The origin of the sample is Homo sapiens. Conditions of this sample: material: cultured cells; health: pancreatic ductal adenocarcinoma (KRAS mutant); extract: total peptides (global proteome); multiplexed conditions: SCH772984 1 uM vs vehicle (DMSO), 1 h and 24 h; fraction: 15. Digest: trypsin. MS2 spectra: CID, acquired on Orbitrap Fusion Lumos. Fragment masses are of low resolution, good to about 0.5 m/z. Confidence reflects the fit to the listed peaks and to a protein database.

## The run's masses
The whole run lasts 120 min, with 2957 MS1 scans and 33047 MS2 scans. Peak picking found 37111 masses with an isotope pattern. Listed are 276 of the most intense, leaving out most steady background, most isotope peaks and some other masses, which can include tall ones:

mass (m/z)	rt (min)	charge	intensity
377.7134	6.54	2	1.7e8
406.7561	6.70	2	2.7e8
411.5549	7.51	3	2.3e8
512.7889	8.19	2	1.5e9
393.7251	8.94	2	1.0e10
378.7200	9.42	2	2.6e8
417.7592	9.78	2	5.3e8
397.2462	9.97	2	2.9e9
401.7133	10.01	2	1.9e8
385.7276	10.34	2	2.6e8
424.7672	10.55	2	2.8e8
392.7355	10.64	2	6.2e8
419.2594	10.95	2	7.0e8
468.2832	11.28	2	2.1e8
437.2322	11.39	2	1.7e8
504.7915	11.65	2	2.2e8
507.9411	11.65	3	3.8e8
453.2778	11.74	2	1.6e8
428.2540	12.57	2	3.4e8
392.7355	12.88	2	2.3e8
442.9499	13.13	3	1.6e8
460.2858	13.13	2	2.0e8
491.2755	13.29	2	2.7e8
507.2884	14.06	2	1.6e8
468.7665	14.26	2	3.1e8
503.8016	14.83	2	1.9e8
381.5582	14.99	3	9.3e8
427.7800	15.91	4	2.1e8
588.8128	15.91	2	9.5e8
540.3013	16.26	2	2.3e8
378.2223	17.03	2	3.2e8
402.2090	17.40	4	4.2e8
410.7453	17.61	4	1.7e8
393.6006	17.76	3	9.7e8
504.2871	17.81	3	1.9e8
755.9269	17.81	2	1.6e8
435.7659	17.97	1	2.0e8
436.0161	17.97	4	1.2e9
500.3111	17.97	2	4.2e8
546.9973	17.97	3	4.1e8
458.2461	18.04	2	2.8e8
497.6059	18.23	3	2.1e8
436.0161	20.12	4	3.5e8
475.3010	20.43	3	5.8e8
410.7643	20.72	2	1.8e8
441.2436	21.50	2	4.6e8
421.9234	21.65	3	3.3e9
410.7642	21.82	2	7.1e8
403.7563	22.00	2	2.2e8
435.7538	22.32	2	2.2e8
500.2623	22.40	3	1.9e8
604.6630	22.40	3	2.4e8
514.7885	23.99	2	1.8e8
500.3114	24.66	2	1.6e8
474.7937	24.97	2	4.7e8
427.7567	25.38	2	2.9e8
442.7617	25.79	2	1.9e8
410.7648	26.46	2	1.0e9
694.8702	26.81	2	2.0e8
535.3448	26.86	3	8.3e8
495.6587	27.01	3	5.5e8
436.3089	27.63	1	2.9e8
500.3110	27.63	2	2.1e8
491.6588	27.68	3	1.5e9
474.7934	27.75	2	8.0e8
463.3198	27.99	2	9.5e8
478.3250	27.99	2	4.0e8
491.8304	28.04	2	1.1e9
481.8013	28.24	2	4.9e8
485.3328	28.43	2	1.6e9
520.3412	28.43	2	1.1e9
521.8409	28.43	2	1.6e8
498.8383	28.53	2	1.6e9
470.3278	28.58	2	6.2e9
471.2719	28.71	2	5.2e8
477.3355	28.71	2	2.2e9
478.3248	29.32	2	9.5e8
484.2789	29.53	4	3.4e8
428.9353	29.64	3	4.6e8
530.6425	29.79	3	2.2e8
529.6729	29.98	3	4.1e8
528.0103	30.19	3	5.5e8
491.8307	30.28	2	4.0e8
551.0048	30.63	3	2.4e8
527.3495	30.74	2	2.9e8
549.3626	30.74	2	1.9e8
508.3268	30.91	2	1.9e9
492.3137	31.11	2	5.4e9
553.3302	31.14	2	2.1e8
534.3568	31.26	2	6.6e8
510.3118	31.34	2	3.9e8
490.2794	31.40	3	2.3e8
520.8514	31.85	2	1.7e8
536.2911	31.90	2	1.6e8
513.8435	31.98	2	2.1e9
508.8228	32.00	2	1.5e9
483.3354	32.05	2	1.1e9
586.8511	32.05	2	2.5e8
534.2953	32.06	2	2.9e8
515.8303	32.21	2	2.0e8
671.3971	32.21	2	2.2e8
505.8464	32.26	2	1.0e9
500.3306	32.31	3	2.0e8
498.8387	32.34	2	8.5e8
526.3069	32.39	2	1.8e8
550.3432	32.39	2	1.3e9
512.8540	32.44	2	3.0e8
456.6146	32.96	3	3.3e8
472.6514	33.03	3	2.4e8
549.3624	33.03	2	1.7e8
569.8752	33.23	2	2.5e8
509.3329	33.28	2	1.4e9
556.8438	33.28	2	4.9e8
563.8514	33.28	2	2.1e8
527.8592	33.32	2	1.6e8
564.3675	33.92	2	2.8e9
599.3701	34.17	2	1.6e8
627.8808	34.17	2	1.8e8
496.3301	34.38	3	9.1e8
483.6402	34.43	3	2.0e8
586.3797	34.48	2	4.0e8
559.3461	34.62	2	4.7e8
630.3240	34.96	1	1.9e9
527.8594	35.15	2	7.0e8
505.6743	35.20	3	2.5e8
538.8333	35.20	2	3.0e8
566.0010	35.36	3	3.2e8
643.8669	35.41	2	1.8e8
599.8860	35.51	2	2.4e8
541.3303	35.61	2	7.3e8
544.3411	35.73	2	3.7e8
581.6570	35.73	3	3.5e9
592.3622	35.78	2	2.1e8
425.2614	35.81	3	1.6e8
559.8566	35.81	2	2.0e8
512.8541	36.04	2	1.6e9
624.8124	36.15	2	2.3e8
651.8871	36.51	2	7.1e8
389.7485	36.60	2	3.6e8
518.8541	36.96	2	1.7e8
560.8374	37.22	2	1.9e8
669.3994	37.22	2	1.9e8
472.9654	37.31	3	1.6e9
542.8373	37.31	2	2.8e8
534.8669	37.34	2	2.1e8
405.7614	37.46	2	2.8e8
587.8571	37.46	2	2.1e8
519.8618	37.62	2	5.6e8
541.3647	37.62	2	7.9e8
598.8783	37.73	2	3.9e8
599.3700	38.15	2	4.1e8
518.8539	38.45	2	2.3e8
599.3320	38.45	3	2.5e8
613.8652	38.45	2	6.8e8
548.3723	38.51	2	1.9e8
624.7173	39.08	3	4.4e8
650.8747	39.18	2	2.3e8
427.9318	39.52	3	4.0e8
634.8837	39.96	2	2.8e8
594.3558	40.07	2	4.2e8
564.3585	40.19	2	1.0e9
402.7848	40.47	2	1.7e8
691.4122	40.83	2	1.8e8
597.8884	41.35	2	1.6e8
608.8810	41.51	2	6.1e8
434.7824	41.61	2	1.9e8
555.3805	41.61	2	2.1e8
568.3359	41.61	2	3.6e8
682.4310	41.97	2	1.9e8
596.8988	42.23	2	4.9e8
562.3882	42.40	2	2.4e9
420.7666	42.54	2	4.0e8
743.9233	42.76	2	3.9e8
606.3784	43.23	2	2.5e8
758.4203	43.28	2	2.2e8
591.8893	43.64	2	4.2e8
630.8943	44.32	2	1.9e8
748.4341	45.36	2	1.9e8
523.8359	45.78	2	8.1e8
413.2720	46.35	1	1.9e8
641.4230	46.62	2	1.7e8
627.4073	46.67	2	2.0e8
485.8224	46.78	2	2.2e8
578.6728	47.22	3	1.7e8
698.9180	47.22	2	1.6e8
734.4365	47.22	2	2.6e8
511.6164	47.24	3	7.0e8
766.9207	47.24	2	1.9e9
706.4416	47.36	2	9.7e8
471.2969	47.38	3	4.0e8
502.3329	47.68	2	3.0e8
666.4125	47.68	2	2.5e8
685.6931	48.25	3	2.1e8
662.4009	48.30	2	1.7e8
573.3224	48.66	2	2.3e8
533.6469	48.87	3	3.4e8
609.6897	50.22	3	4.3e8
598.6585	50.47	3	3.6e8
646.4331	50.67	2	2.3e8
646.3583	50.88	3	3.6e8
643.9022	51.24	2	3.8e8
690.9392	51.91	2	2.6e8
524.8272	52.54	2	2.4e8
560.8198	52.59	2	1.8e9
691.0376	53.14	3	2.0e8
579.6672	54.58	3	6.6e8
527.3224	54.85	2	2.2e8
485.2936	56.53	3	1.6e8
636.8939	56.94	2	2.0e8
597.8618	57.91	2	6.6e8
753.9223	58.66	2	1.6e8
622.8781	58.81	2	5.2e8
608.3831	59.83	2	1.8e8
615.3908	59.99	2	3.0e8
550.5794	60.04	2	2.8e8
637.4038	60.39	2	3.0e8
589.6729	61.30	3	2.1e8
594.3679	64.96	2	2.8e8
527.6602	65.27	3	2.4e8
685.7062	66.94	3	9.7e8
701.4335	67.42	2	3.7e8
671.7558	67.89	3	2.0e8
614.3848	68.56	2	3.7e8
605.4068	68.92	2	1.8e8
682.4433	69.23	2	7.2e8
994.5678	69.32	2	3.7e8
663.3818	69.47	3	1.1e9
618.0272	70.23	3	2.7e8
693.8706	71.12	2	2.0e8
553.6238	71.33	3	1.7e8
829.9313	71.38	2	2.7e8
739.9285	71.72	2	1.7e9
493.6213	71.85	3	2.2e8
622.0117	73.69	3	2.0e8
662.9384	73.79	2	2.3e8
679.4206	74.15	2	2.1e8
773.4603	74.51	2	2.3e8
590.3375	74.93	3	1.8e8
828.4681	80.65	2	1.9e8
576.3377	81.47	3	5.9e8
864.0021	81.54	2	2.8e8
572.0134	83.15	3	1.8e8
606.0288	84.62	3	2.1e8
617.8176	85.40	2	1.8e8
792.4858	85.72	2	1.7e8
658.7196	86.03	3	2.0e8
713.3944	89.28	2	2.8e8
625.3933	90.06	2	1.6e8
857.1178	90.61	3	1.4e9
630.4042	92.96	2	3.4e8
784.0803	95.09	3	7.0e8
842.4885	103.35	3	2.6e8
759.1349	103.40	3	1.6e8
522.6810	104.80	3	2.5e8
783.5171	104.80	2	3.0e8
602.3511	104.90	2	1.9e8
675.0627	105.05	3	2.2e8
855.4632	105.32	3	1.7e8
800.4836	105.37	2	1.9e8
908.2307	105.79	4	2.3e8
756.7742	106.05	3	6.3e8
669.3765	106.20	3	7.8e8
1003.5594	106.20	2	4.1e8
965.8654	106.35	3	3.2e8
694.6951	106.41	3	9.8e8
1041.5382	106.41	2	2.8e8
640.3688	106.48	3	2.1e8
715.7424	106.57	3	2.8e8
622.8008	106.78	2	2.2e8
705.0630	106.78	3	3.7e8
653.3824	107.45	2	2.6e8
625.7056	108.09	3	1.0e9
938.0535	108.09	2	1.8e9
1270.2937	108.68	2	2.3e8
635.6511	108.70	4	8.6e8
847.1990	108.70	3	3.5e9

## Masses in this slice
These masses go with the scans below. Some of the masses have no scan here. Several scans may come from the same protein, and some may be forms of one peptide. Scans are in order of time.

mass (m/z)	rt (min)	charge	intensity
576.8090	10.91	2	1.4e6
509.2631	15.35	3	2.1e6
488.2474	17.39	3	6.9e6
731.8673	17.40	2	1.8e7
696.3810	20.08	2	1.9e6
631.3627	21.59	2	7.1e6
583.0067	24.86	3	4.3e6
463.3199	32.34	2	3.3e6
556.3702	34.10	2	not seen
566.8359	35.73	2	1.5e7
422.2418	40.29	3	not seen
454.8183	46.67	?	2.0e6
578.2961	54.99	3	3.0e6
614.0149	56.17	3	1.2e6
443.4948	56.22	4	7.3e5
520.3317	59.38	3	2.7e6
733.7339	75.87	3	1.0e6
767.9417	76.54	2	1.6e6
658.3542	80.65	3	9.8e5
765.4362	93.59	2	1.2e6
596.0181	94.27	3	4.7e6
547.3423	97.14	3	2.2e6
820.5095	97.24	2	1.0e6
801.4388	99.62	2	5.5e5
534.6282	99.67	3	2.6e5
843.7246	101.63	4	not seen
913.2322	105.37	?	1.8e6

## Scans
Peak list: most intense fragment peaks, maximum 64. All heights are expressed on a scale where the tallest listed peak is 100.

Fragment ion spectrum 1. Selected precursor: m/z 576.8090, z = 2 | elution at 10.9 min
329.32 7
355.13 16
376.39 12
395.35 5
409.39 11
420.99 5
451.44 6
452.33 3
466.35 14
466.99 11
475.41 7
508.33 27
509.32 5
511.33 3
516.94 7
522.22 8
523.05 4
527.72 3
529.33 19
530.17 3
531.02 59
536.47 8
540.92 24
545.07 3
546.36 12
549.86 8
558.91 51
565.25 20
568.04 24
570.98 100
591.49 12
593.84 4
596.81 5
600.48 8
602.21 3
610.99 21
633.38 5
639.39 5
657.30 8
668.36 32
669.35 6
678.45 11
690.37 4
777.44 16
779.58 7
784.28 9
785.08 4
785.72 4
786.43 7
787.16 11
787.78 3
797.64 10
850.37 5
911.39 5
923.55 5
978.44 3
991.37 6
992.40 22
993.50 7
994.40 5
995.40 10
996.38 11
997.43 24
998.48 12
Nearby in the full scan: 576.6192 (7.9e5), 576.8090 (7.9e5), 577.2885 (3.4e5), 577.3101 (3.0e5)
Fragment matches:
mz,ion
678.45,y6
777.44,y7
376.39,b1
475.41,b2
546.36,b3
633.38,b4
690.37,b5
978.44,b7
568.04,precursor-H2O++
Proposed sequence: (+304.21)-AVASGC(+57.02)QR
Reliability: 0.90
Protein: Complement C1q tumor necrosis factor-related protein 6 (C1QTNF6, Q9BXI9)

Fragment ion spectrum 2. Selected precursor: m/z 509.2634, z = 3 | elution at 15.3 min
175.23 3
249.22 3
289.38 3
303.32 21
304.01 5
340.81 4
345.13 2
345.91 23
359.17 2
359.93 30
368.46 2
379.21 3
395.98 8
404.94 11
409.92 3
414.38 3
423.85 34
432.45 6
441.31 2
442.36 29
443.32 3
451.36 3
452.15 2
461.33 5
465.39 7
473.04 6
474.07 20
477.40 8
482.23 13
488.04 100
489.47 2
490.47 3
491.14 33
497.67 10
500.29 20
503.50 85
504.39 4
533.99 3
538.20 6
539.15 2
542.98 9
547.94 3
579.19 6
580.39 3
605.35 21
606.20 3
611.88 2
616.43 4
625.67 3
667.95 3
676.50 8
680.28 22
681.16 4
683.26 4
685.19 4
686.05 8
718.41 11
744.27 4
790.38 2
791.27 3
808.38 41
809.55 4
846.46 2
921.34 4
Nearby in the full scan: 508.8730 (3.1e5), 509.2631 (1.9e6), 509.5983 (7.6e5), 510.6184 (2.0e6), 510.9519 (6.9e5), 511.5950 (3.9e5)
Fragment matches:
mz,ion
175.23,y1
579.19,y4
680.28,y5
340.81,y5++
808.38,y6
404.94,y6++
461.33,y7++
542.98,y8++
442.36,b1
605.35,b2
303.32,b2++
718.41,b3
359.93,b3++
846.46,b4
423.85,b4++
474.07,b5++
547.94,b6++
611.88,b7++
676.50,b8++
790.38,y6-H2O
503.50,precursor-H2O+++
443.32,b1 isotope
580.39,y4 isotope
606.20,b2 isotope
681.16,y5 isotope
809.55,y6 isotope
Proposed sequence: (+304.21)-HYIQTM(+15.99)QER
Reliability: 0.99
Protein: Rho guanine nucleotide exchange factor 12 (ARHGEF12, Q9NZN5)

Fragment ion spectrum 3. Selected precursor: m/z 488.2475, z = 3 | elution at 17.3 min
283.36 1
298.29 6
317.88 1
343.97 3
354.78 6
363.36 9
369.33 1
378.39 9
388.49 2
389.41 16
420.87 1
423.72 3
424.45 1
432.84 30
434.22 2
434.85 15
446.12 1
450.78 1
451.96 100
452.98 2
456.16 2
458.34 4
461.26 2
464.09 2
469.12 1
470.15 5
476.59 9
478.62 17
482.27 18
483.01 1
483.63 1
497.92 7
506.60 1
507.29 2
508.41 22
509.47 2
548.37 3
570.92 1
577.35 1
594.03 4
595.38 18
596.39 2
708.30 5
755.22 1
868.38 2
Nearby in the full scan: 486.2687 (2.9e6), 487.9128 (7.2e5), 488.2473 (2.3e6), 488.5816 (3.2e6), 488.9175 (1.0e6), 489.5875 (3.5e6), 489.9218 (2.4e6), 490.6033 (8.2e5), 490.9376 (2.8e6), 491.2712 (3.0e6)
Fragment matches:
mz,ion
508.41,y2
595.38,y3
298.29,y3++
378.39,y4++
458.34,y5++
548.37,b2
708.30,b3
434.85,b4++
478.62,b5++
497.92,b6-H2O++
482.27,precursor-H2O+++
509.47,y2 isotope
596.39,y3 isotope
Proposed sequence: (+304.21)-DQC(+57.02)C(+57.02)SGK(+304.21)
Reliability: 0.95
Protein: Oxysterol-binding protein 1 (OSBP, P22059)

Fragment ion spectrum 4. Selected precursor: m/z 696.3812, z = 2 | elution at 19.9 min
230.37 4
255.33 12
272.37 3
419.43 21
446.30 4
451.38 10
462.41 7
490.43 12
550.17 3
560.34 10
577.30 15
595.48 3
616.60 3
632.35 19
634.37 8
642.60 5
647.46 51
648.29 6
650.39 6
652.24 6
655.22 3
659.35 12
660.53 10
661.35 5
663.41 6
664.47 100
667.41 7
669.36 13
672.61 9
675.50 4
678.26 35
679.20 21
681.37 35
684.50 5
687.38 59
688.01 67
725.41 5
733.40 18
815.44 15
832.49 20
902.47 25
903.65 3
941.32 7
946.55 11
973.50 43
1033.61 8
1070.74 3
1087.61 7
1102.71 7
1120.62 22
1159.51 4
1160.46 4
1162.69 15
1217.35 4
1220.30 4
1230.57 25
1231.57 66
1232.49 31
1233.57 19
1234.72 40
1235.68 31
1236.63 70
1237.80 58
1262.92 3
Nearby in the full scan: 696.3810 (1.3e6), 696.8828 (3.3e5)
Fragment matches:
mz,ion
446.30,y4
659.35,y6
815.44,y8
902.47,y9
973.50,y10
419.43,b1
490.43,b2
577.30,b3
634.37,b4
733.40,b5
832.49,b6
946.55,b7
1033.61,b8
1120.62,b9
1102.71,b9-H2O
462.41,a2
560.34,b3-NH3 or y5
687.38,precursor-H2O++
903.65,y9 isotope
Proposed sequence: (+304.21)-NASGVVNSSPR
Reliability: 0.99
Protein: Macoilin (MACO1, Q8N5G2)

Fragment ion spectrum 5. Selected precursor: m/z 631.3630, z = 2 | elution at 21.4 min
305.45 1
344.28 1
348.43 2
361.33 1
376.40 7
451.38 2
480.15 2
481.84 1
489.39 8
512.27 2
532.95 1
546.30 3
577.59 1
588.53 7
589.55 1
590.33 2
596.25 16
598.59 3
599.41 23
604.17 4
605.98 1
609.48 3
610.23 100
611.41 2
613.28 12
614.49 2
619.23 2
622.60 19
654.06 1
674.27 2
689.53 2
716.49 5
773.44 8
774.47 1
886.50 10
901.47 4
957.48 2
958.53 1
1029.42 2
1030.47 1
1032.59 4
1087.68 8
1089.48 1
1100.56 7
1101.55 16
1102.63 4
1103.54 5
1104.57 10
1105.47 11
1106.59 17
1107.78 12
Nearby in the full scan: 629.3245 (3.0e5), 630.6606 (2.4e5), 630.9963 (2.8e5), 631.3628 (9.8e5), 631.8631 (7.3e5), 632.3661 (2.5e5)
Fragment matches:
mz,ion
546.30,y5
674.27,y6
886.50,y8
376.40,b1
588.53,b3
716.49,b4
901.47,b6
1087.68,b8
348.43,a1
489.39,b2 or y4
773.44,y7 or b5
622.60,precursor-H2O++
589.55,b3 isotope
Proposed sequence: (+304.21)-AIVQGQGER
Reliability: 0.99
Protein: Tuberin (TSC2, P49815)

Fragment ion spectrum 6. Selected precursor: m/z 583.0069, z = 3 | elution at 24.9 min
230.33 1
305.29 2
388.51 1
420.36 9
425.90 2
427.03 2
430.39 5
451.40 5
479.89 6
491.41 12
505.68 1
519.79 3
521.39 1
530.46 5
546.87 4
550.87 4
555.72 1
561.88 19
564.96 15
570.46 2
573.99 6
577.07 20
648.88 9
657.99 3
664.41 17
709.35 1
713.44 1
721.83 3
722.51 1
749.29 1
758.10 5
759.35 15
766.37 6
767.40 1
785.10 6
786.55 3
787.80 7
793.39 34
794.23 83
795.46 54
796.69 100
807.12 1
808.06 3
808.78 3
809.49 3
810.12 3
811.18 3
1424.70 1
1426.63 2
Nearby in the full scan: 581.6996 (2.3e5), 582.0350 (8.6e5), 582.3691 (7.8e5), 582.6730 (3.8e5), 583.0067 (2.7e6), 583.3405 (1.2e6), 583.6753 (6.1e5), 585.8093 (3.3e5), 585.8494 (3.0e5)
Fragment matches:
mz,ion
451.40,y1
766.37,y4
664.41,y6++
420.36,b1
427.03,b2++
491.41,b3++
519.79,b4++
648.88,b6++
577.07,precursor-H2O+++
767.40,y4 isotope
Proposed sequence: (+304.21)-DK(+304.21)EGEEK(+304.21)
Reliability: 0.75
Protein: Rho guanine nucleotide exchange factor 12 (ARHGEF12, Q9NZN5) (or a close relative), if the peptide is right

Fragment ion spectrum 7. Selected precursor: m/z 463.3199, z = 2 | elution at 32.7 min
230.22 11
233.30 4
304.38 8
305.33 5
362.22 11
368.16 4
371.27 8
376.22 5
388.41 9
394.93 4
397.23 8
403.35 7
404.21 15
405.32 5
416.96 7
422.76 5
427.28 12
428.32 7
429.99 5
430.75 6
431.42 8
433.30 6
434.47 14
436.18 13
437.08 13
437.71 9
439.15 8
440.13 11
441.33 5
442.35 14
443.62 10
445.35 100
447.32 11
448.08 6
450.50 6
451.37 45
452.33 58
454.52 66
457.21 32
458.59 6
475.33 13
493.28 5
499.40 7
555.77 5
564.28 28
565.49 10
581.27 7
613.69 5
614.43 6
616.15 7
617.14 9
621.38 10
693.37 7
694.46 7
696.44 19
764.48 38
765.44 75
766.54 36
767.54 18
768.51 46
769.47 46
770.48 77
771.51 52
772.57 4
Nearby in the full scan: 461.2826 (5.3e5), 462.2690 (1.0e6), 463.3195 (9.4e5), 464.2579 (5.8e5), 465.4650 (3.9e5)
Fragment matches: no assignments
Proposed sequence: unassigned

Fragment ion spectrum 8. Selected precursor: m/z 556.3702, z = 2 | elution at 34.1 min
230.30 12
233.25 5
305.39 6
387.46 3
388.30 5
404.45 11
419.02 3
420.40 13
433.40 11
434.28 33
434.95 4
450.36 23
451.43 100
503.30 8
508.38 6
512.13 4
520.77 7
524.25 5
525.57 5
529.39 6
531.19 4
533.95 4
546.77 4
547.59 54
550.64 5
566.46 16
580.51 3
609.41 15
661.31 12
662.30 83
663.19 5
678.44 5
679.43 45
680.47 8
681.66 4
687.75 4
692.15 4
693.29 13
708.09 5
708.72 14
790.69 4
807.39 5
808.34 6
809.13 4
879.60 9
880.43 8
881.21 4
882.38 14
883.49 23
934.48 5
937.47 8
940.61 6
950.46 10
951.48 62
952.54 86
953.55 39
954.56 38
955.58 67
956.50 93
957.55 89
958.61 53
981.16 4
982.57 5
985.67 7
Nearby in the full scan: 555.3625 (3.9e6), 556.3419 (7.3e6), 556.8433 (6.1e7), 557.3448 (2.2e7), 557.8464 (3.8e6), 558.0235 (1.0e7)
Fragment matches: no assignments
Proposed sequence: unknown

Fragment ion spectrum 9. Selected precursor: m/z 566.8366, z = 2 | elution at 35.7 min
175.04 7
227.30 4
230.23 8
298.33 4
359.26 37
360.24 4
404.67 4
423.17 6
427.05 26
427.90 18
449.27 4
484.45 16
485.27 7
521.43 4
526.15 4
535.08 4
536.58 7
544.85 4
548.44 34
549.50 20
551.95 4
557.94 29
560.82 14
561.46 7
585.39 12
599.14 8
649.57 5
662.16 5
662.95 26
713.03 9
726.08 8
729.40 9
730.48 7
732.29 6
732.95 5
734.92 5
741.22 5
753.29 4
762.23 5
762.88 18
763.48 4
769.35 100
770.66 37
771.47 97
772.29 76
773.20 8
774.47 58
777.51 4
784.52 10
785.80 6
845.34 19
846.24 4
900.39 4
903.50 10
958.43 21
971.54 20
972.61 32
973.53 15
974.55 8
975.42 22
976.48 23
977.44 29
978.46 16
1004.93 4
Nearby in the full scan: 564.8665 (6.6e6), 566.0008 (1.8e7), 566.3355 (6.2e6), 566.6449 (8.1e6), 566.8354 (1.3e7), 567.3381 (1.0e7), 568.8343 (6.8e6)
Fragment matches:
mz,ion
175.04,y1
359.26,y3
585.39,y5
449.27,b2
548.44,b3
774.47,b5
845.34,b6
958.43,b7
557.94,precursor-H2O++
360.24,y3 isotope
846.24,b6 isotope
Proposed sequence: (+304.21)-SGVPEALR
Reliability: 0.65
Protein: Rab GTPase-activating protein 1-like (RABGAP1L, Q5R372), if the peptide is right

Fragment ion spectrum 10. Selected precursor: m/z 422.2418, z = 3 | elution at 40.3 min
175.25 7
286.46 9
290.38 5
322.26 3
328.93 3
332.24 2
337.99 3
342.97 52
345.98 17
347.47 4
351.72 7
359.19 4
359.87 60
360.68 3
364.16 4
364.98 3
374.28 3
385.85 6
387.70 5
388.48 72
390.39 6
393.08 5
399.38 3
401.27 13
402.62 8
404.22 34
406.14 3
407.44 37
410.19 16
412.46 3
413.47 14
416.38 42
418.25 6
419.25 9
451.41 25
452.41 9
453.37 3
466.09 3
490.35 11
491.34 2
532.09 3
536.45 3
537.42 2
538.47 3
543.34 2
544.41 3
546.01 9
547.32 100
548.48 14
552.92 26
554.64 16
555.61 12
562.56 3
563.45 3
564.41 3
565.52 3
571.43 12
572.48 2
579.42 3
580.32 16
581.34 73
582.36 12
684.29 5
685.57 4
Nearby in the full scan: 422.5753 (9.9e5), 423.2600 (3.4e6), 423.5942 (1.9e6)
Fragment matches:
mz,ion
175.25,y1
322.26,y2
419.25,y3
490.35,y4
547.32,y5
684.29,y6
342.97,y6++
418.25,b1
581.34,b2
359.87,b3++
388.48,b4++
546.01,b7++
401.27,y3-H2O
416.38,precursor-H2O+++
491.34,y4 isotope
548.48,y5 isotope
582.36,b2 isotope
Proposed sequence: (+304.21)-LYHGAPFR
Reliability: 0.99
Protein: Guanidino acid hydrolase, mitochondrial (AGMAT, Q9BSE5)

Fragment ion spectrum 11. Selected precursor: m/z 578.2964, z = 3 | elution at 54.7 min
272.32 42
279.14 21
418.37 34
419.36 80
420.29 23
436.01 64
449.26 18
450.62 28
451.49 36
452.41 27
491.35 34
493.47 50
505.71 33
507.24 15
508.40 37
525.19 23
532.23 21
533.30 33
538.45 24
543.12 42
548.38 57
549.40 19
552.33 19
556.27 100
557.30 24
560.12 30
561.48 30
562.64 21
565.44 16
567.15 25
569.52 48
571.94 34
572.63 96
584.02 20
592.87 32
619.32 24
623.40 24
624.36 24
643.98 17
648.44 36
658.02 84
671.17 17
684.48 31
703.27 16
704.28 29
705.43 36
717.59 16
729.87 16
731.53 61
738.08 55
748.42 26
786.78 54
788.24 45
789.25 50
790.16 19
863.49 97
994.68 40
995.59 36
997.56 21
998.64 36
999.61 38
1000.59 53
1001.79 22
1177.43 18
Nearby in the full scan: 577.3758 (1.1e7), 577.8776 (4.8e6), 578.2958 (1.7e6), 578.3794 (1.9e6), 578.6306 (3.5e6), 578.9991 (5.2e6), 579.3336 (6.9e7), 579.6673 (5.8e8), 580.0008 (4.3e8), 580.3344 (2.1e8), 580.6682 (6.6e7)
Fragment matches:
mz,ion
272.32,y2
419.36,y3
556.27,y4
684.48,y5
436.01,y6++
493.47,y7++
491.35,b2
619.32,b3
748.42,b4
863.49,b5
525.19,b6++
658.02,b8++
731.53,b9++
538.45,y4-H2O
572.63,precursor-H2O+++
420.29,y3 isotope
557.30,y4 isotope
Proposed sequence: (+304.21)-SVQEDWQHFPR
Reliability: 0.99
Protein: Rho guanine nucleotide exchange factor 12 (ARHGEF12, Q9NZN5)

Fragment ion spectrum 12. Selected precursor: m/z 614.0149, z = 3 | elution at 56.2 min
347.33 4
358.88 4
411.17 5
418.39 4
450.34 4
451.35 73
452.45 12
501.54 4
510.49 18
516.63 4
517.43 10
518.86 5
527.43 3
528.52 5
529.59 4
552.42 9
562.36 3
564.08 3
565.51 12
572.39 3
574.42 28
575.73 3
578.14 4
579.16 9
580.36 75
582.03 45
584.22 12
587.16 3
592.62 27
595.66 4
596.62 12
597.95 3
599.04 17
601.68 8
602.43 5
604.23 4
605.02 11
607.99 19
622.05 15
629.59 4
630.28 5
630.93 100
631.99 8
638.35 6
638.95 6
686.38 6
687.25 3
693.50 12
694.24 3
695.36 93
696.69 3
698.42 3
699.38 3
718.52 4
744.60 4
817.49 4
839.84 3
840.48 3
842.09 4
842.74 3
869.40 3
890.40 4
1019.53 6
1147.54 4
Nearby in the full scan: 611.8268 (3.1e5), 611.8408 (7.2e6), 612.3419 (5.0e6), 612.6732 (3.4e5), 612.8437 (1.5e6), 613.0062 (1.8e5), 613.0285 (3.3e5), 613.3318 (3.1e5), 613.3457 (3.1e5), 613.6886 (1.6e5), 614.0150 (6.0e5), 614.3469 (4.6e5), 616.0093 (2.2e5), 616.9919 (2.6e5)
Fragment matches:
mz,ion
451.35,y1
580.36,y2
693.50,y3
418.39,b1
517.43,b2
718.52,b4
1019.53,b7
510.49,b7++
1147.54,b8
574.42,b8++
630.93,b9++
695.36,b10++
565.51,b8-H2O++
622.05,b9-H2O++
607.99,precursor-H2O+++
452.45,y1 isotope
Proposed sequence: (+304.21)-IVSNGDEQLEK(+304.21)
Reliability: 0.99
Protein: Rab GTPase-activating protein 1-like (RABGAP1L, Q5R372)

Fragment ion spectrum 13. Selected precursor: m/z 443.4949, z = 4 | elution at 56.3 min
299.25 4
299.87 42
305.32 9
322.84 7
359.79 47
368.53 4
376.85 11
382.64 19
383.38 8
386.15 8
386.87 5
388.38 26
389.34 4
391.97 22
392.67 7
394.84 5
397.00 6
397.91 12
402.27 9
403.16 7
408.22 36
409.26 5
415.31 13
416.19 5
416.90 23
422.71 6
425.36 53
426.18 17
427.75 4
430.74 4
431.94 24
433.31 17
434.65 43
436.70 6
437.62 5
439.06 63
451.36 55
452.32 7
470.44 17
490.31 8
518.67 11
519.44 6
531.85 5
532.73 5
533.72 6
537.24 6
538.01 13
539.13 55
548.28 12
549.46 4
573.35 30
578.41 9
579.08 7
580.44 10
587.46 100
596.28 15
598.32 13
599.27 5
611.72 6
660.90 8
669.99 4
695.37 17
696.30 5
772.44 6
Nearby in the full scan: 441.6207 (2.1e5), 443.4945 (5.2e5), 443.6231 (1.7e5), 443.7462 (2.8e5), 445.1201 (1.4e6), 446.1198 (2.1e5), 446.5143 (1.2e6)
Fragment matches:
mz,ion
451.36,y1
598.32,y2
299.87,y2++
470.44,y5++
539.13,y6++
359.79,y6+++
596.28,y7++
669.99,y8++
433.31,b1
695.37,b3
416.90,b4++
518.67,b6++
587.46,b7++
578.41,b7-H2O++
580.44,b2 or y2-H2O
660.90,b8++ or y8-H2O++
439.06,precursor-H2O++++
452.32,y1 isotope
599.27,y2 isotope
696.30,b3 isotope
Proposed sequence: (+304.21)-QFDHFGHFK(+304.21)
Reliability: 0.99
Protein: Zinc finger protein 131 (ZNF131, P52739)

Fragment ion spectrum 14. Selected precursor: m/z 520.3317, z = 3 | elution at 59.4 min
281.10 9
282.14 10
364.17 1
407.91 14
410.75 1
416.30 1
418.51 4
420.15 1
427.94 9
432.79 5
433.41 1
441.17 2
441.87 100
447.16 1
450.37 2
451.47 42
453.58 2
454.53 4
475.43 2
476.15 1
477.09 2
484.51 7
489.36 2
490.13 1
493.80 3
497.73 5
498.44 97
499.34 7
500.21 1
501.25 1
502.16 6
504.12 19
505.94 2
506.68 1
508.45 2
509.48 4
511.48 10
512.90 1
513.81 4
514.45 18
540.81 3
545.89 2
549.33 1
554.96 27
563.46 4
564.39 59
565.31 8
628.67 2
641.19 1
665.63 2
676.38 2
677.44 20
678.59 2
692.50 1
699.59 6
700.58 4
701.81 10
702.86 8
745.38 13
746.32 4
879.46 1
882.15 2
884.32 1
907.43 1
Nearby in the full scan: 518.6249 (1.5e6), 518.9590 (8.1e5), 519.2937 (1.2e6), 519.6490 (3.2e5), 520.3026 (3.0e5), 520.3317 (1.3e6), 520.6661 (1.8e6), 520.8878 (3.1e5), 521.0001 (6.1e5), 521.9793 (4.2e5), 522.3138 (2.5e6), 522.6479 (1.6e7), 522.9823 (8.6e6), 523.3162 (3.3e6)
Fragment matches:
mz,ion
451.47,y1
564.39,y2
677.44,y3
407.91,y4++
745.38,b4
441.87,b5++
498.44,b6++
554.96,b7++
514.45,precursor-H2O+++
565.31,y2 isotope
678.59,y3 isotope
746.32,b4 isotope
Proposed sequence: (+304.21)-LTPEHLIK(+304.21)
Reliability: 0.95
Protein: E1A-binding protein p400 (EP400, Q96L91)

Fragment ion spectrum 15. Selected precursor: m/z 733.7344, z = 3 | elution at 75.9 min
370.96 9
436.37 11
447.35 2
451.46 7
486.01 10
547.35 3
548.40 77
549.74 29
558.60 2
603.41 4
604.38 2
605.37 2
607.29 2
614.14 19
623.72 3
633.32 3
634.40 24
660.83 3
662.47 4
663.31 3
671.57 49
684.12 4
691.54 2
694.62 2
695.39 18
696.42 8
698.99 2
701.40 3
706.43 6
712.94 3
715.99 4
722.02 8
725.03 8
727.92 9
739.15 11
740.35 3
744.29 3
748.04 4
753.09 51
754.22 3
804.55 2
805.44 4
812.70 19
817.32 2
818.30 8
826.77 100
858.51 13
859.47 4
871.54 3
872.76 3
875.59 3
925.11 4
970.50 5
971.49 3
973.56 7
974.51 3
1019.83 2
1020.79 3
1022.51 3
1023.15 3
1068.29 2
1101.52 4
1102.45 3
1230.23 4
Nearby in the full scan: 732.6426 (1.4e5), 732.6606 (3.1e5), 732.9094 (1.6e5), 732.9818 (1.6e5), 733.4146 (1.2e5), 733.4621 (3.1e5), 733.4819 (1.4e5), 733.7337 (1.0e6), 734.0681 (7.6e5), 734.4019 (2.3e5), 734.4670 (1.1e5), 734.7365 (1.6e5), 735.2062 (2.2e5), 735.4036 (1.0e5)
Fragment matches:
mz,ion
451.46,y1
548.40,y2
695.39,y3
858.51,y4
973.56,y5
1101.52,y6
603.41,b3
370.96,b4++
871.54,b5
436.37,b5++
970.50,b6
486.01,b6++
549.74,b7++
614.14,b8++
671.57,b9++
753.09,b10++
826.77,b11++
727.92,precursor-H2O+++
604.38,b3 isotope
696.42,y3 isotope
859.47,y4 isotope
971.49,b6 isotope
974.51,y5 isotope
1102.45,y6 isotope
Proposed sequence: (+304.21)-ALNHMVQQDYFPK(+304.21)
Reliability: 0.99
Protein: Ran GTPase-activating protein 1 (RANGAP1, P46060)

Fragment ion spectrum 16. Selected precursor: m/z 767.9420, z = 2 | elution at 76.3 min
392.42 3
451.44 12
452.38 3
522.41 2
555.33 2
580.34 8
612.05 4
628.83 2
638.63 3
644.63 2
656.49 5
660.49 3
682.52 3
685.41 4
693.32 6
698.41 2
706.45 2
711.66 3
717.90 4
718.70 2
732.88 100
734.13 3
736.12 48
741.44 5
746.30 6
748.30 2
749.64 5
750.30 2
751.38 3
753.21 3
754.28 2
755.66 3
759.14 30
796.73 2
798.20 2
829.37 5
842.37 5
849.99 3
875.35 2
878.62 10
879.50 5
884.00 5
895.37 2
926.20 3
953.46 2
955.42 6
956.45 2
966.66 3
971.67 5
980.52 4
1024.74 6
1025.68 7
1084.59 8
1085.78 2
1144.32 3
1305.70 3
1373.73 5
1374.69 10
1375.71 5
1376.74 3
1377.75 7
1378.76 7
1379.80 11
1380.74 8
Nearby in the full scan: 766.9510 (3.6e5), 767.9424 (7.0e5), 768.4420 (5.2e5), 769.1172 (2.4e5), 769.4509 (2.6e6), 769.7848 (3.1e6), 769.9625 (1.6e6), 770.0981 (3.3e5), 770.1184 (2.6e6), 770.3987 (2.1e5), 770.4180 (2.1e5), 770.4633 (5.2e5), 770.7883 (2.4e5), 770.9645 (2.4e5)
Fragment matches:
mz,ion
451.44,y1
580.34,y2
693.32,y3
980.52,y5
392.42,b1
555.33,b2
656.49,b3
842.37,b4
955.42,b5
1084.59,b6
759.14,precursor-H2O++
452.38,y1 isotope
956.45,b5 isotope
1085.78,b6 isotope
Proposed sequence: (+304.21)-SYTWLEK(+304.21)
Reliability: 0.99
Protein: Distal membrane-arm assembly complex protein 2 (DMAC2, Q9NW81)

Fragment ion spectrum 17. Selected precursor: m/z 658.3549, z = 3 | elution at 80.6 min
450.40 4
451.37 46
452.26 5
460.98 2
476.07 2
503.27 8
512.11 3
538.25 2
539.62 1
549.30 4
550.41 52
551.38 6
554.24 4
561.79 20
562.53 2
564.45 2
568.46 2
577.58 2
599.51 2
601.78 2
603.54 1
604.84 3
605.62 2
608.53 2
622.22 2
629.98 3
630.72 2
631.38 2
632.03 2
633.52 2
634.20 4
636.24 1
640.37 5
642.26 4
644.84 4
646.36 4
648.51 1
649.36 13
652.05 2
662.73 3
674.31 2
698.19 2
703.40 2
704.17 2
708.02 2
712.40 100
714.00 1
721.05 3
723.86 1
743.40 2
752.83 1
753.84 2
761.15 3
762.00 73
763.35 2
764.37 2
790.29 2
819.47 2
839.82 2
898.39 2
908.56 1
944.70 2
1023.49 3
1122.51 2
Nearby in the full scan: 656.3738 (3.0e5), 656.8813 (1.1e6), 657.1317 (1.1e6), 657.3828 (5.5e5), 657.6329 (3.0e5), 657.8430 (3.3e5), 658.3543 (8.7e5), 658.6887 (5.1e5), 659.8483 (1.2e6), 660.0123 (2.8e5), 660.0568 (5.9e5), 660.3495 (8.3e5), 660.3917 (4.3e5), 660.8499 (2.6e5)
Fragment matches:
mz,ion
451.37,y1
550.41,y2
649.36,y3
1023.49,b6
561.79,b7++
712.40,b10++
762.00,b11++
452.26,y1 isotope
551.38,y2 isotope
Proposed sequence: (+304.21)-DSDQSWVSDVVK(+304.21)
Reliability: 0.99
Protein: Probable JmjC domain-containing histone demethylation protein 2C (JMJD1C, Q15652)

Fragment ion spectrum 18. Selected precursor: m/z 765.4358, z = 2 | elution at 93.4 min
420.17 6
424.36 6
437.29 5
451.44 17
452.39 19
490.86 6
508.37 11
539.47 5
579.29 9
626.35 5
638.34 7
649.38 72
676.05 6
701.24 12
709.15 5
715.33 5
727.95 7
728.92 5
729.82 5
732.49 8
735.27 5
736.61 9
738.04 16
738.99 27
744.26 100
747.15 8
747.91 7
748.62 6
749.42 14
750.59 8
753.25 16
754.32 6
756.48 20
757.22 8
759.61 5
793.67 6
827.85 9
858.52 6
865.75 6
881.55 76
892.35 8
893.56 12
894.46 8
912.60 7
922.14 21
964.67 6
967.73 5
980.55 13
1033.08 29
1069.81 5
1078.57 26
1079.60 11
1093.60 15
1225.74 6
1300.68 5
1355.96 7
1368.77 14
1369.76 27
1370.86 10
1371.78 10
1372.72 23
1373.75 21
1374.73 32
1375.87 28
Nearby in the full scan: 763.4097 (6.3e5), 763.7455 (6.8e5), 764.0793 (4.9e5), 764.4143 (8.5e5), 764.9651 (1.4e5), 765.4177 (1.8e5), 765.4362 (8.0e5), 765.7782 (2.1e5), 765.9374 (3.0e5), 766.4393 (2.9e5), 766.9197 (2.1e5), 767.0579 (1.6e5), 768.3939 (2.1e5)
Fragment matches:
mz,ion
437.29,y3
649.38,y5
892.35,y7
1078.57,y9
452.39,b1
638.34,b3
881.55,b5
980.55,b6
1093.60,b7
420.17,y3-NH3
749.42,b4-NH3
424.36,a1
756.48,precursor-H2O++
750.59,b4-NH3 isotope
1079.60,y9 isotope
Proposed sequence: (+304.21)-FSVQDVIYVR
Reliability: 0.99
Protein: Tetraspanin-15 (TSPAN15, O95858)

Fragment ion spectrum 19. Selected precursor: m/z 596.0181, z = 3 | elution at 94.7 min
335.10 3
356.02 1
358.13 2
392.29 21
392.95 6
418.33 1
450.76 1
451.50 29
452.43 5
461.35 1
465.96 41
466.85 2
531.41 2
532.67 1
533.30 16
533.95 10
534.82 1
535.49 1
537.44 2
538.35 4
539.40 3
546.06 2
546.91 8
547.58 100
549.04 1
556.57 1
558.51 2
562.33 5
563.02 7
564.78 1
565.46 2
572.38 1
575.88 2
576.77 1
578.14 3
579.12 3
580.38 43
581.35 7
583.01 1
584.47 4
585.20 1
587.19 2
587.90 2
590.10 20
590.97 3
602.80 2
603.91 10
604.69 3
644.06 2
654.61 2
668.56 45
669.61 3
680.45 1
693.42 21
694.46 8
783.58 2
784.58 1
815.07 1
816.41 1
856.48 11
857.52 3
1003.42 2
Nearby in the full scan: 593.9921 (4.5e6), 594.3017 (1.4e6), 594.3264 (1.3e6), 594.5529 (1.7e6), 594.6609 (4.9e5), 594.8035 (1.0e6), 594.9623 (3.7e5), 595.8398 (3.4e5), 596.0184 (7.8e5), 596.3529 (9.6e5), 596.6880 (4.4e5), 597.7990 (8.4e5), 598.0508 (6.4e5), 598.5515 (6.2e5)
Fragment matches:
mz,ion
580.38,y2
693.42,y3
856.48,y4
392.29,b4++
465.96,b5++
547.58,b6++
603.91,b7++
562.33,y2-H2O
538.35,b6-H2O++
451.50,y1 or y8-NH3+++
668.56,b8++ or b3
590.10,precursor-H2O+++
581.35,y2 isotope
694.46,y3 isotope
857.52,y4 isotope
Proposed sequence: (+304.21)-ILHDFYIEK(+304.21)
Reliability: 0.99
Protein: RNA polymerase II-associated protein 3 (RPAP3, Q9H6T3)

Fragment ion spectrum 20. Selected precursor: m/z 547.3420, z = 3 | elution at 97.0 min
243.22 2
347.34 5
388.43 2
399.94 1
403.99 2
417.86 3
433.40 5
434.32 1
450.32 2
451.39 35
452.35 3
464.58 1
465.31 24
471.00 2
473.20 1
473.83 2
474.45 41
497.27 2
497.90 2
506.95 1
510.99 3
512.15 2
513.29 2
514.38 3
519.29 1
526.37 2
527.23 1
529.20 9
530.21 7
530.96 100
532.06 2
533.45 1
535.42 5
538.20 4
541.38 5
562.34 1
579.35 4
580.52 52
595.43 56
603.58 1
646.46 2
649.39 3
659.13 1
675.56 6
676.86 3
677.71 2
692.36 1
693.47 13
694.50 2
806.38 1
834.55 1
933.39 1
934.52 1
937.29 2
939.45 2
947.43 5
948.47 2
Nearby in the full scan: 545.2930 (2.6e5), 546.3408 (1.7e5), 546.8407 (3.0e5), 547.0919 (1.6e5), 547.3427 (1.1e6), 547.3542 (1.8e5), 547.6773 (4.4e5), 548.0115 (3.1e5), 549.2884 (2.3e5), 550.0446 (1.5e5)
Fragment matches:
mz,ion
451.39,y1
580.52,y2
693.47,y3
347.34,y3++
403.99,y4++
646.46,b3
417.86,b5++
947.43,b6
474.45,b6++
530.96,b7++
595.43,b8++
433.40,y1-H2O
675.56,y3-H2O
465.31,b6-H2O++
452.35,y1 isotope
694.50,y3 isotope
948.47,b6 isotope
Proposed sequence: (+304.21)-EVISTLLEK(+304.21)
Reliability: 0.99
Protein: Unconventional myosin-IXb (MYO9B, Q13459)

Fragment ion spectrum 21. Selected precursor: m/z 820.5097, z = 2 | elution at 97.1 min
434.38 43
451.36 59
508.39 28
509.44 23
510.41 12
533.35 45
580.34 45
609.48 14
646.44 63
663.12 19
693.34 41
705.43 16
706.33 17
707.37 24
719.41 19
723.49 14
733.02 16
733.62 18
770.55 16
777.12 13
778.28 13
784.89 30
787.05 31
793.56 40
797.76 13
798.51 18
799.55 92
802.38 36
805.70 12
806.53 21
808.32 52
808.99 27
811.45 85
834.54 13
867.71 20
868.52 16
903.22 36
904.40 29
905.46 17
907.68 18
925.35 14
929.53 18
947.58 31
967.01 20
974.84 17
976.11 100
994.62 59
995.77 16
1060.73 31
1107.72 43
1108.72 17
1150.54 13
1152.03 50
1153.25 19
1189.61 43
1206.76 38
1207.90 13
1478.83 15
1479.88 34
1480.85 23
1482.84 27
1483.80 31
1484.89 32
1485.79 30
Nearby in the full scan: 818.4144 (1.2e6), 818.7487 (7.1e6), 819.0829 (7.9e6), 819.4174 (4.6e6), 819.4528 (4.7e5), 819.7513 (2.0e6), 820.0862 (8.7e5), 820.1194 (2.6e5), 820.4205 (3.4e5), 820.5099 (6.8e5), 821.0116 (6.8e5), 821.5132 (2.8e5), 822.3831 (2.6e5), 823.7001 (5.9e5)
The same neutral mass as scan 20, at another charge and at about the same time. The peaks in common include scan 20's b3, b6, y1, y2 and y3.
Fragment matches:
mz,ion
451.36,y1
580.34,y2
693.34,y3
806.53,y4
907.68,y5
994.62,y6
1107.72,y7
1206.76,y8
434.38,b1
533.35,b2
646.44,b3
834.54,b5
947.58,b6
1060.73,b7
1189.61,b8
929.53,b6-H2O
705.43,a4
811.45,precursor-H2O++
995.77,y6 isotope
1108.72,y7 isotope
1207.90,y8 isotope
Proposed sequence: (+304.21)-EVISTLLEK(+304.21)
Reliability: 0.99
Protein: Unconventional myosin-IXb (MYO9B, Q13459)

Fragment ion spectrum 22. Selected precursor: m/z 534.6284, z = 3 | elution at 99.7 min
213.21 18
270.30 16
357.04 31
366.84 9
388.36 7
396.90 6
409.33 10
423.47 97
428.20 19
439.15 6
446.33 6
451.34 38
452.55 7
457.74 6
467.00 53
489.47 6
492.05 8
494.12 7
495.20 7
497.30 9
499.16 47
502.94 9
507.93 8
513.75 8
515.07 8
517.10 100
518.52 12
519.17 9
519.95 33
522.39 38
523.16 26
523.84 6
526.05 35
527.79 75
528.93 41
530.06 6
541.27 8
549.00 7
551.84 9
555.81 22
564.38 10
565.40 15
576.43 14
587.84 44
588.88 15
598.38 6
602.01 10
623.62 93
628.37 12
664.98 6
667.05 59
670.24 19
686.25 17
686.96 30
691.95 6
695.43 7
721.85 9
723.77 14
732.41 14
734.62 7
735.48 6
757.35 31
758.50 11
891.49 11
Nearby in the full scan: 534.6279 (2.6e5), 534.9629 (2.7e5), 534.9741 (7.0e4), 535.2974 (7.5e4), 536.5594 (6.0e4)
Fragment matches:
mz,ion
213.21,y2
270.30,y3
357.04,y4
428.20,y5
541.27,y6
670.24,y7
757.35,y8
732.41,b5
467.00,b7++
587.84,b9++
623.62,b10++
667.05,b11++
695.43,b12++
457.74,b7-H2O++
522.39,b8-H2O++
758.50,y8 isotope
Proposed sequence: (+304.21)-AELGGISELASGPP
Reliability: 0.90
Protein: Isoform 5 of Solute carrier family 41 member 3 (SLC41A3, Q96GZ6-5) (or a close relative)

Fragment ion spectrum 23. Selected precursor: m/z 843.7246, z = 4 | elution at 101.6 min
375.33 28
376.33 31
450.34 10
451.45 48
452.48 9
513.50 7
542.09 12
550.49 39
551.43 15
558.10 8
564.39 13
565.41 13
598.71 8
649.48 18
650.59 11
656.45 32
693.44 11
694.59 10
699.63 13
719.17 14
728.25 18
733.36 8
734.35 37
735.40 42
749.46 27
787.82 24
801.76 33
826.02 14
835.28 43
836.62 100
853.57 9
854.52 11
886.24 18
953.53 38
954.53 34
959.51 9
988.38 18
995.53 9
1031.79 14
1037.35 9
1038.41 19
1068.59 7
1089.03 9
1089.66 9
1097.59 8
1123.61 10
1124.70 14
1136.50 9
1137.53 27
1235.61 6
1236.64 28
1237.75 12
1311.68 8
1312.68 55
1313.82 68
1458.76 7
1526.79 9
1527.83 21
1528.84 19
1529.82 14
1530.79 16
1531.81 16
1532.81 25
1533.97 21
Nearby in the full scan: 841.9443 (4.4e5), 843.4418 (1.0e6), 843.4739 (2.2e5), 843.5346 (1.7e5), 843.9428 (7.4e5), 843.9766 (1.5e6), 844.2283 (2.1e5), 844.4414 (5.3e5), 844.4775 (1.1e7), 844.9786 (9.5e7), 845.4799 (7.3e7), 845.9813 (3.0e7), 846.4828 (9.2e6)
Fragment matches:
mz,ion
451.45,y1
836.62,y9++
886.24,y10++
959.51,y11++
988.38,y12++
1031.79,y13++
1089.03,y14++
826.02,y17+++
656.45,b3
513.50,b6++
542.09,b7++
598.71,b8++
699.63,b10++
728.25,b11++
801.76,b12++
452.48,y1 isotope
Proposed sequence: (+304.21)-HTLQLQGLDSGFVPSVQDFDK(+304.21)K(+304.21)
Reliability: 0.99
Protein: Oxysterol-binding protein-related protein 9 (OSBPL9, Q96SU4)

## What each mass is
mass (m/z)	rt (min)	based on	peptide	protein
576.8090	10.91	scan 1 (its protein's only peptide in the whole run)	(+304.21)-AVASGC(+57.02)QR	C1QTNF6 (rests on one peptide)
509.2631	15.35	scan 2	(+304.21)-HYIQTM(+15.99)QER	ARHGEF12
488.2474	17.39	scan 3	(+304.21)-DQC(+57.02)C(+57.02)SGK(+304.21)	OSBP
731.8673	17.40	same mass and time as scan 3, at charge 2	(+304.21)-DQC(+57.02)C(+57.02)SGK(+304.21)	OSBP
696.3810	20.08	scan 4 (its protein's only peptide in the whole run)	(+304.21)-NASGVVNSSPR	MACO1 (rests on one peptide)
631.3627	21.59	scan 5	(+304.21)-AIVQGQGER	TSC2
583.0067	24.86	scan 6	(+304.21)-DK(+304.21)EGEEK(+304.21) (uncertain)	ARHGEF12 (or a close relative), if the peptide is right
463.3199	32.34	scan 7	unassigned	-
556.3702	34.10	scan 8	unassigned	-
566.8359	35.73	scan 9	(+304.21)-SGVPEALR (uncertain)	RABGAP1L, if the peptide is right
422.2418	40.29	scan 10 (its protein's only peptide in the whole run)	(+304.21)-LYHGAPFR	AGMAT (rests on one peptide)
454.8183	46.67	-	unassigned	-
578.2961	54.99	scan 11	(+304.21)-SVQEDWQHFPR	ARHGEF12
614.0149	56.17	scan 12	(+304.21)-IVSNGDEQLEK(+304.21)	RABGAP1L
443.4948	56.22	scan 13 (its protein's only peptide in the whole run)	(+304.21)-QFDHFGHFK(+304.21)	ZNF131 (rests on one peptide)
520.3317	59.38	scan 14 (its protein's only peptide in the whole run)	(+304.21)-LTPEHLIK(+304.21)	EP400 (rests on one peptide)
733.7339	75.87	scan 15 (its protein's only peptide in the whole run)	(+304.21)-ALNHMVQQDYFPK(+304.21)	RANGAP1 (rests on one peptide)
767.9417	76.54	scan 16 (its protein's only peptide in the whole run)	(+304.21)-SYTWLEK(+304.21)	DMAC2 (rests on one peptide)
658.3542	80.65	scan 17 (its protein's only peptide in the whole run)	(+304.21)-DSDQSWVSDVVK(+304.21)	JMJD1C (rests on one peptide)
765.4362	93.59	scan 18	(+304.21)-FSVQDVIYVR	TSPAN15
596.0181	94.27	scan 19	(+304.21)-ILHDFYIEK(+304.21)	RPAP3
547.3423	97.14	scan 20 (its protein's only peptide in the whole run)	(+304.21)-EVISTLLEK(+304.21)	MYO9B (rests on one peptide)
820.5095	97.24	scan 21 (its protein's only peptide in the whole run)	(+304.21)-EVISTLLEK(+304.21)	MYO9B (rests on one peptide)
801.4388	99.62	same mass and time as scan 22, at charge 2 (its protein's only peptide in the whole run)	(+304.21)-AELGGISELASGPP	SLC41A3 (or a close relative) (rests on one peptide)
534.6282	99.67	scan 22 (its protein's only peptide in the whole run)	(+304.21)-AELGGISELASGPP	SLC41A3 (or a close relative) (rests on one peptide)
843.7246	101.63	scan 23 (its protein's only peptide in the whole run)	(+304.21)-HTLQLQGLDSGFVPSVQDFDK(+304.21)K(+304.21)	OSBPL9 (rests on one peptide)
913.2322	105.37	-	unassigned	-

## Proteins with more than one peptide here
- Scans 2 and 11: 2 peptides of Rho guanine nucleotide exchange factor 12 (ARHGEF12, Q9NZN5). These scans cover residues 463-471 and 1273-1283 of its 1544 residues. Scan 6 may belong here too.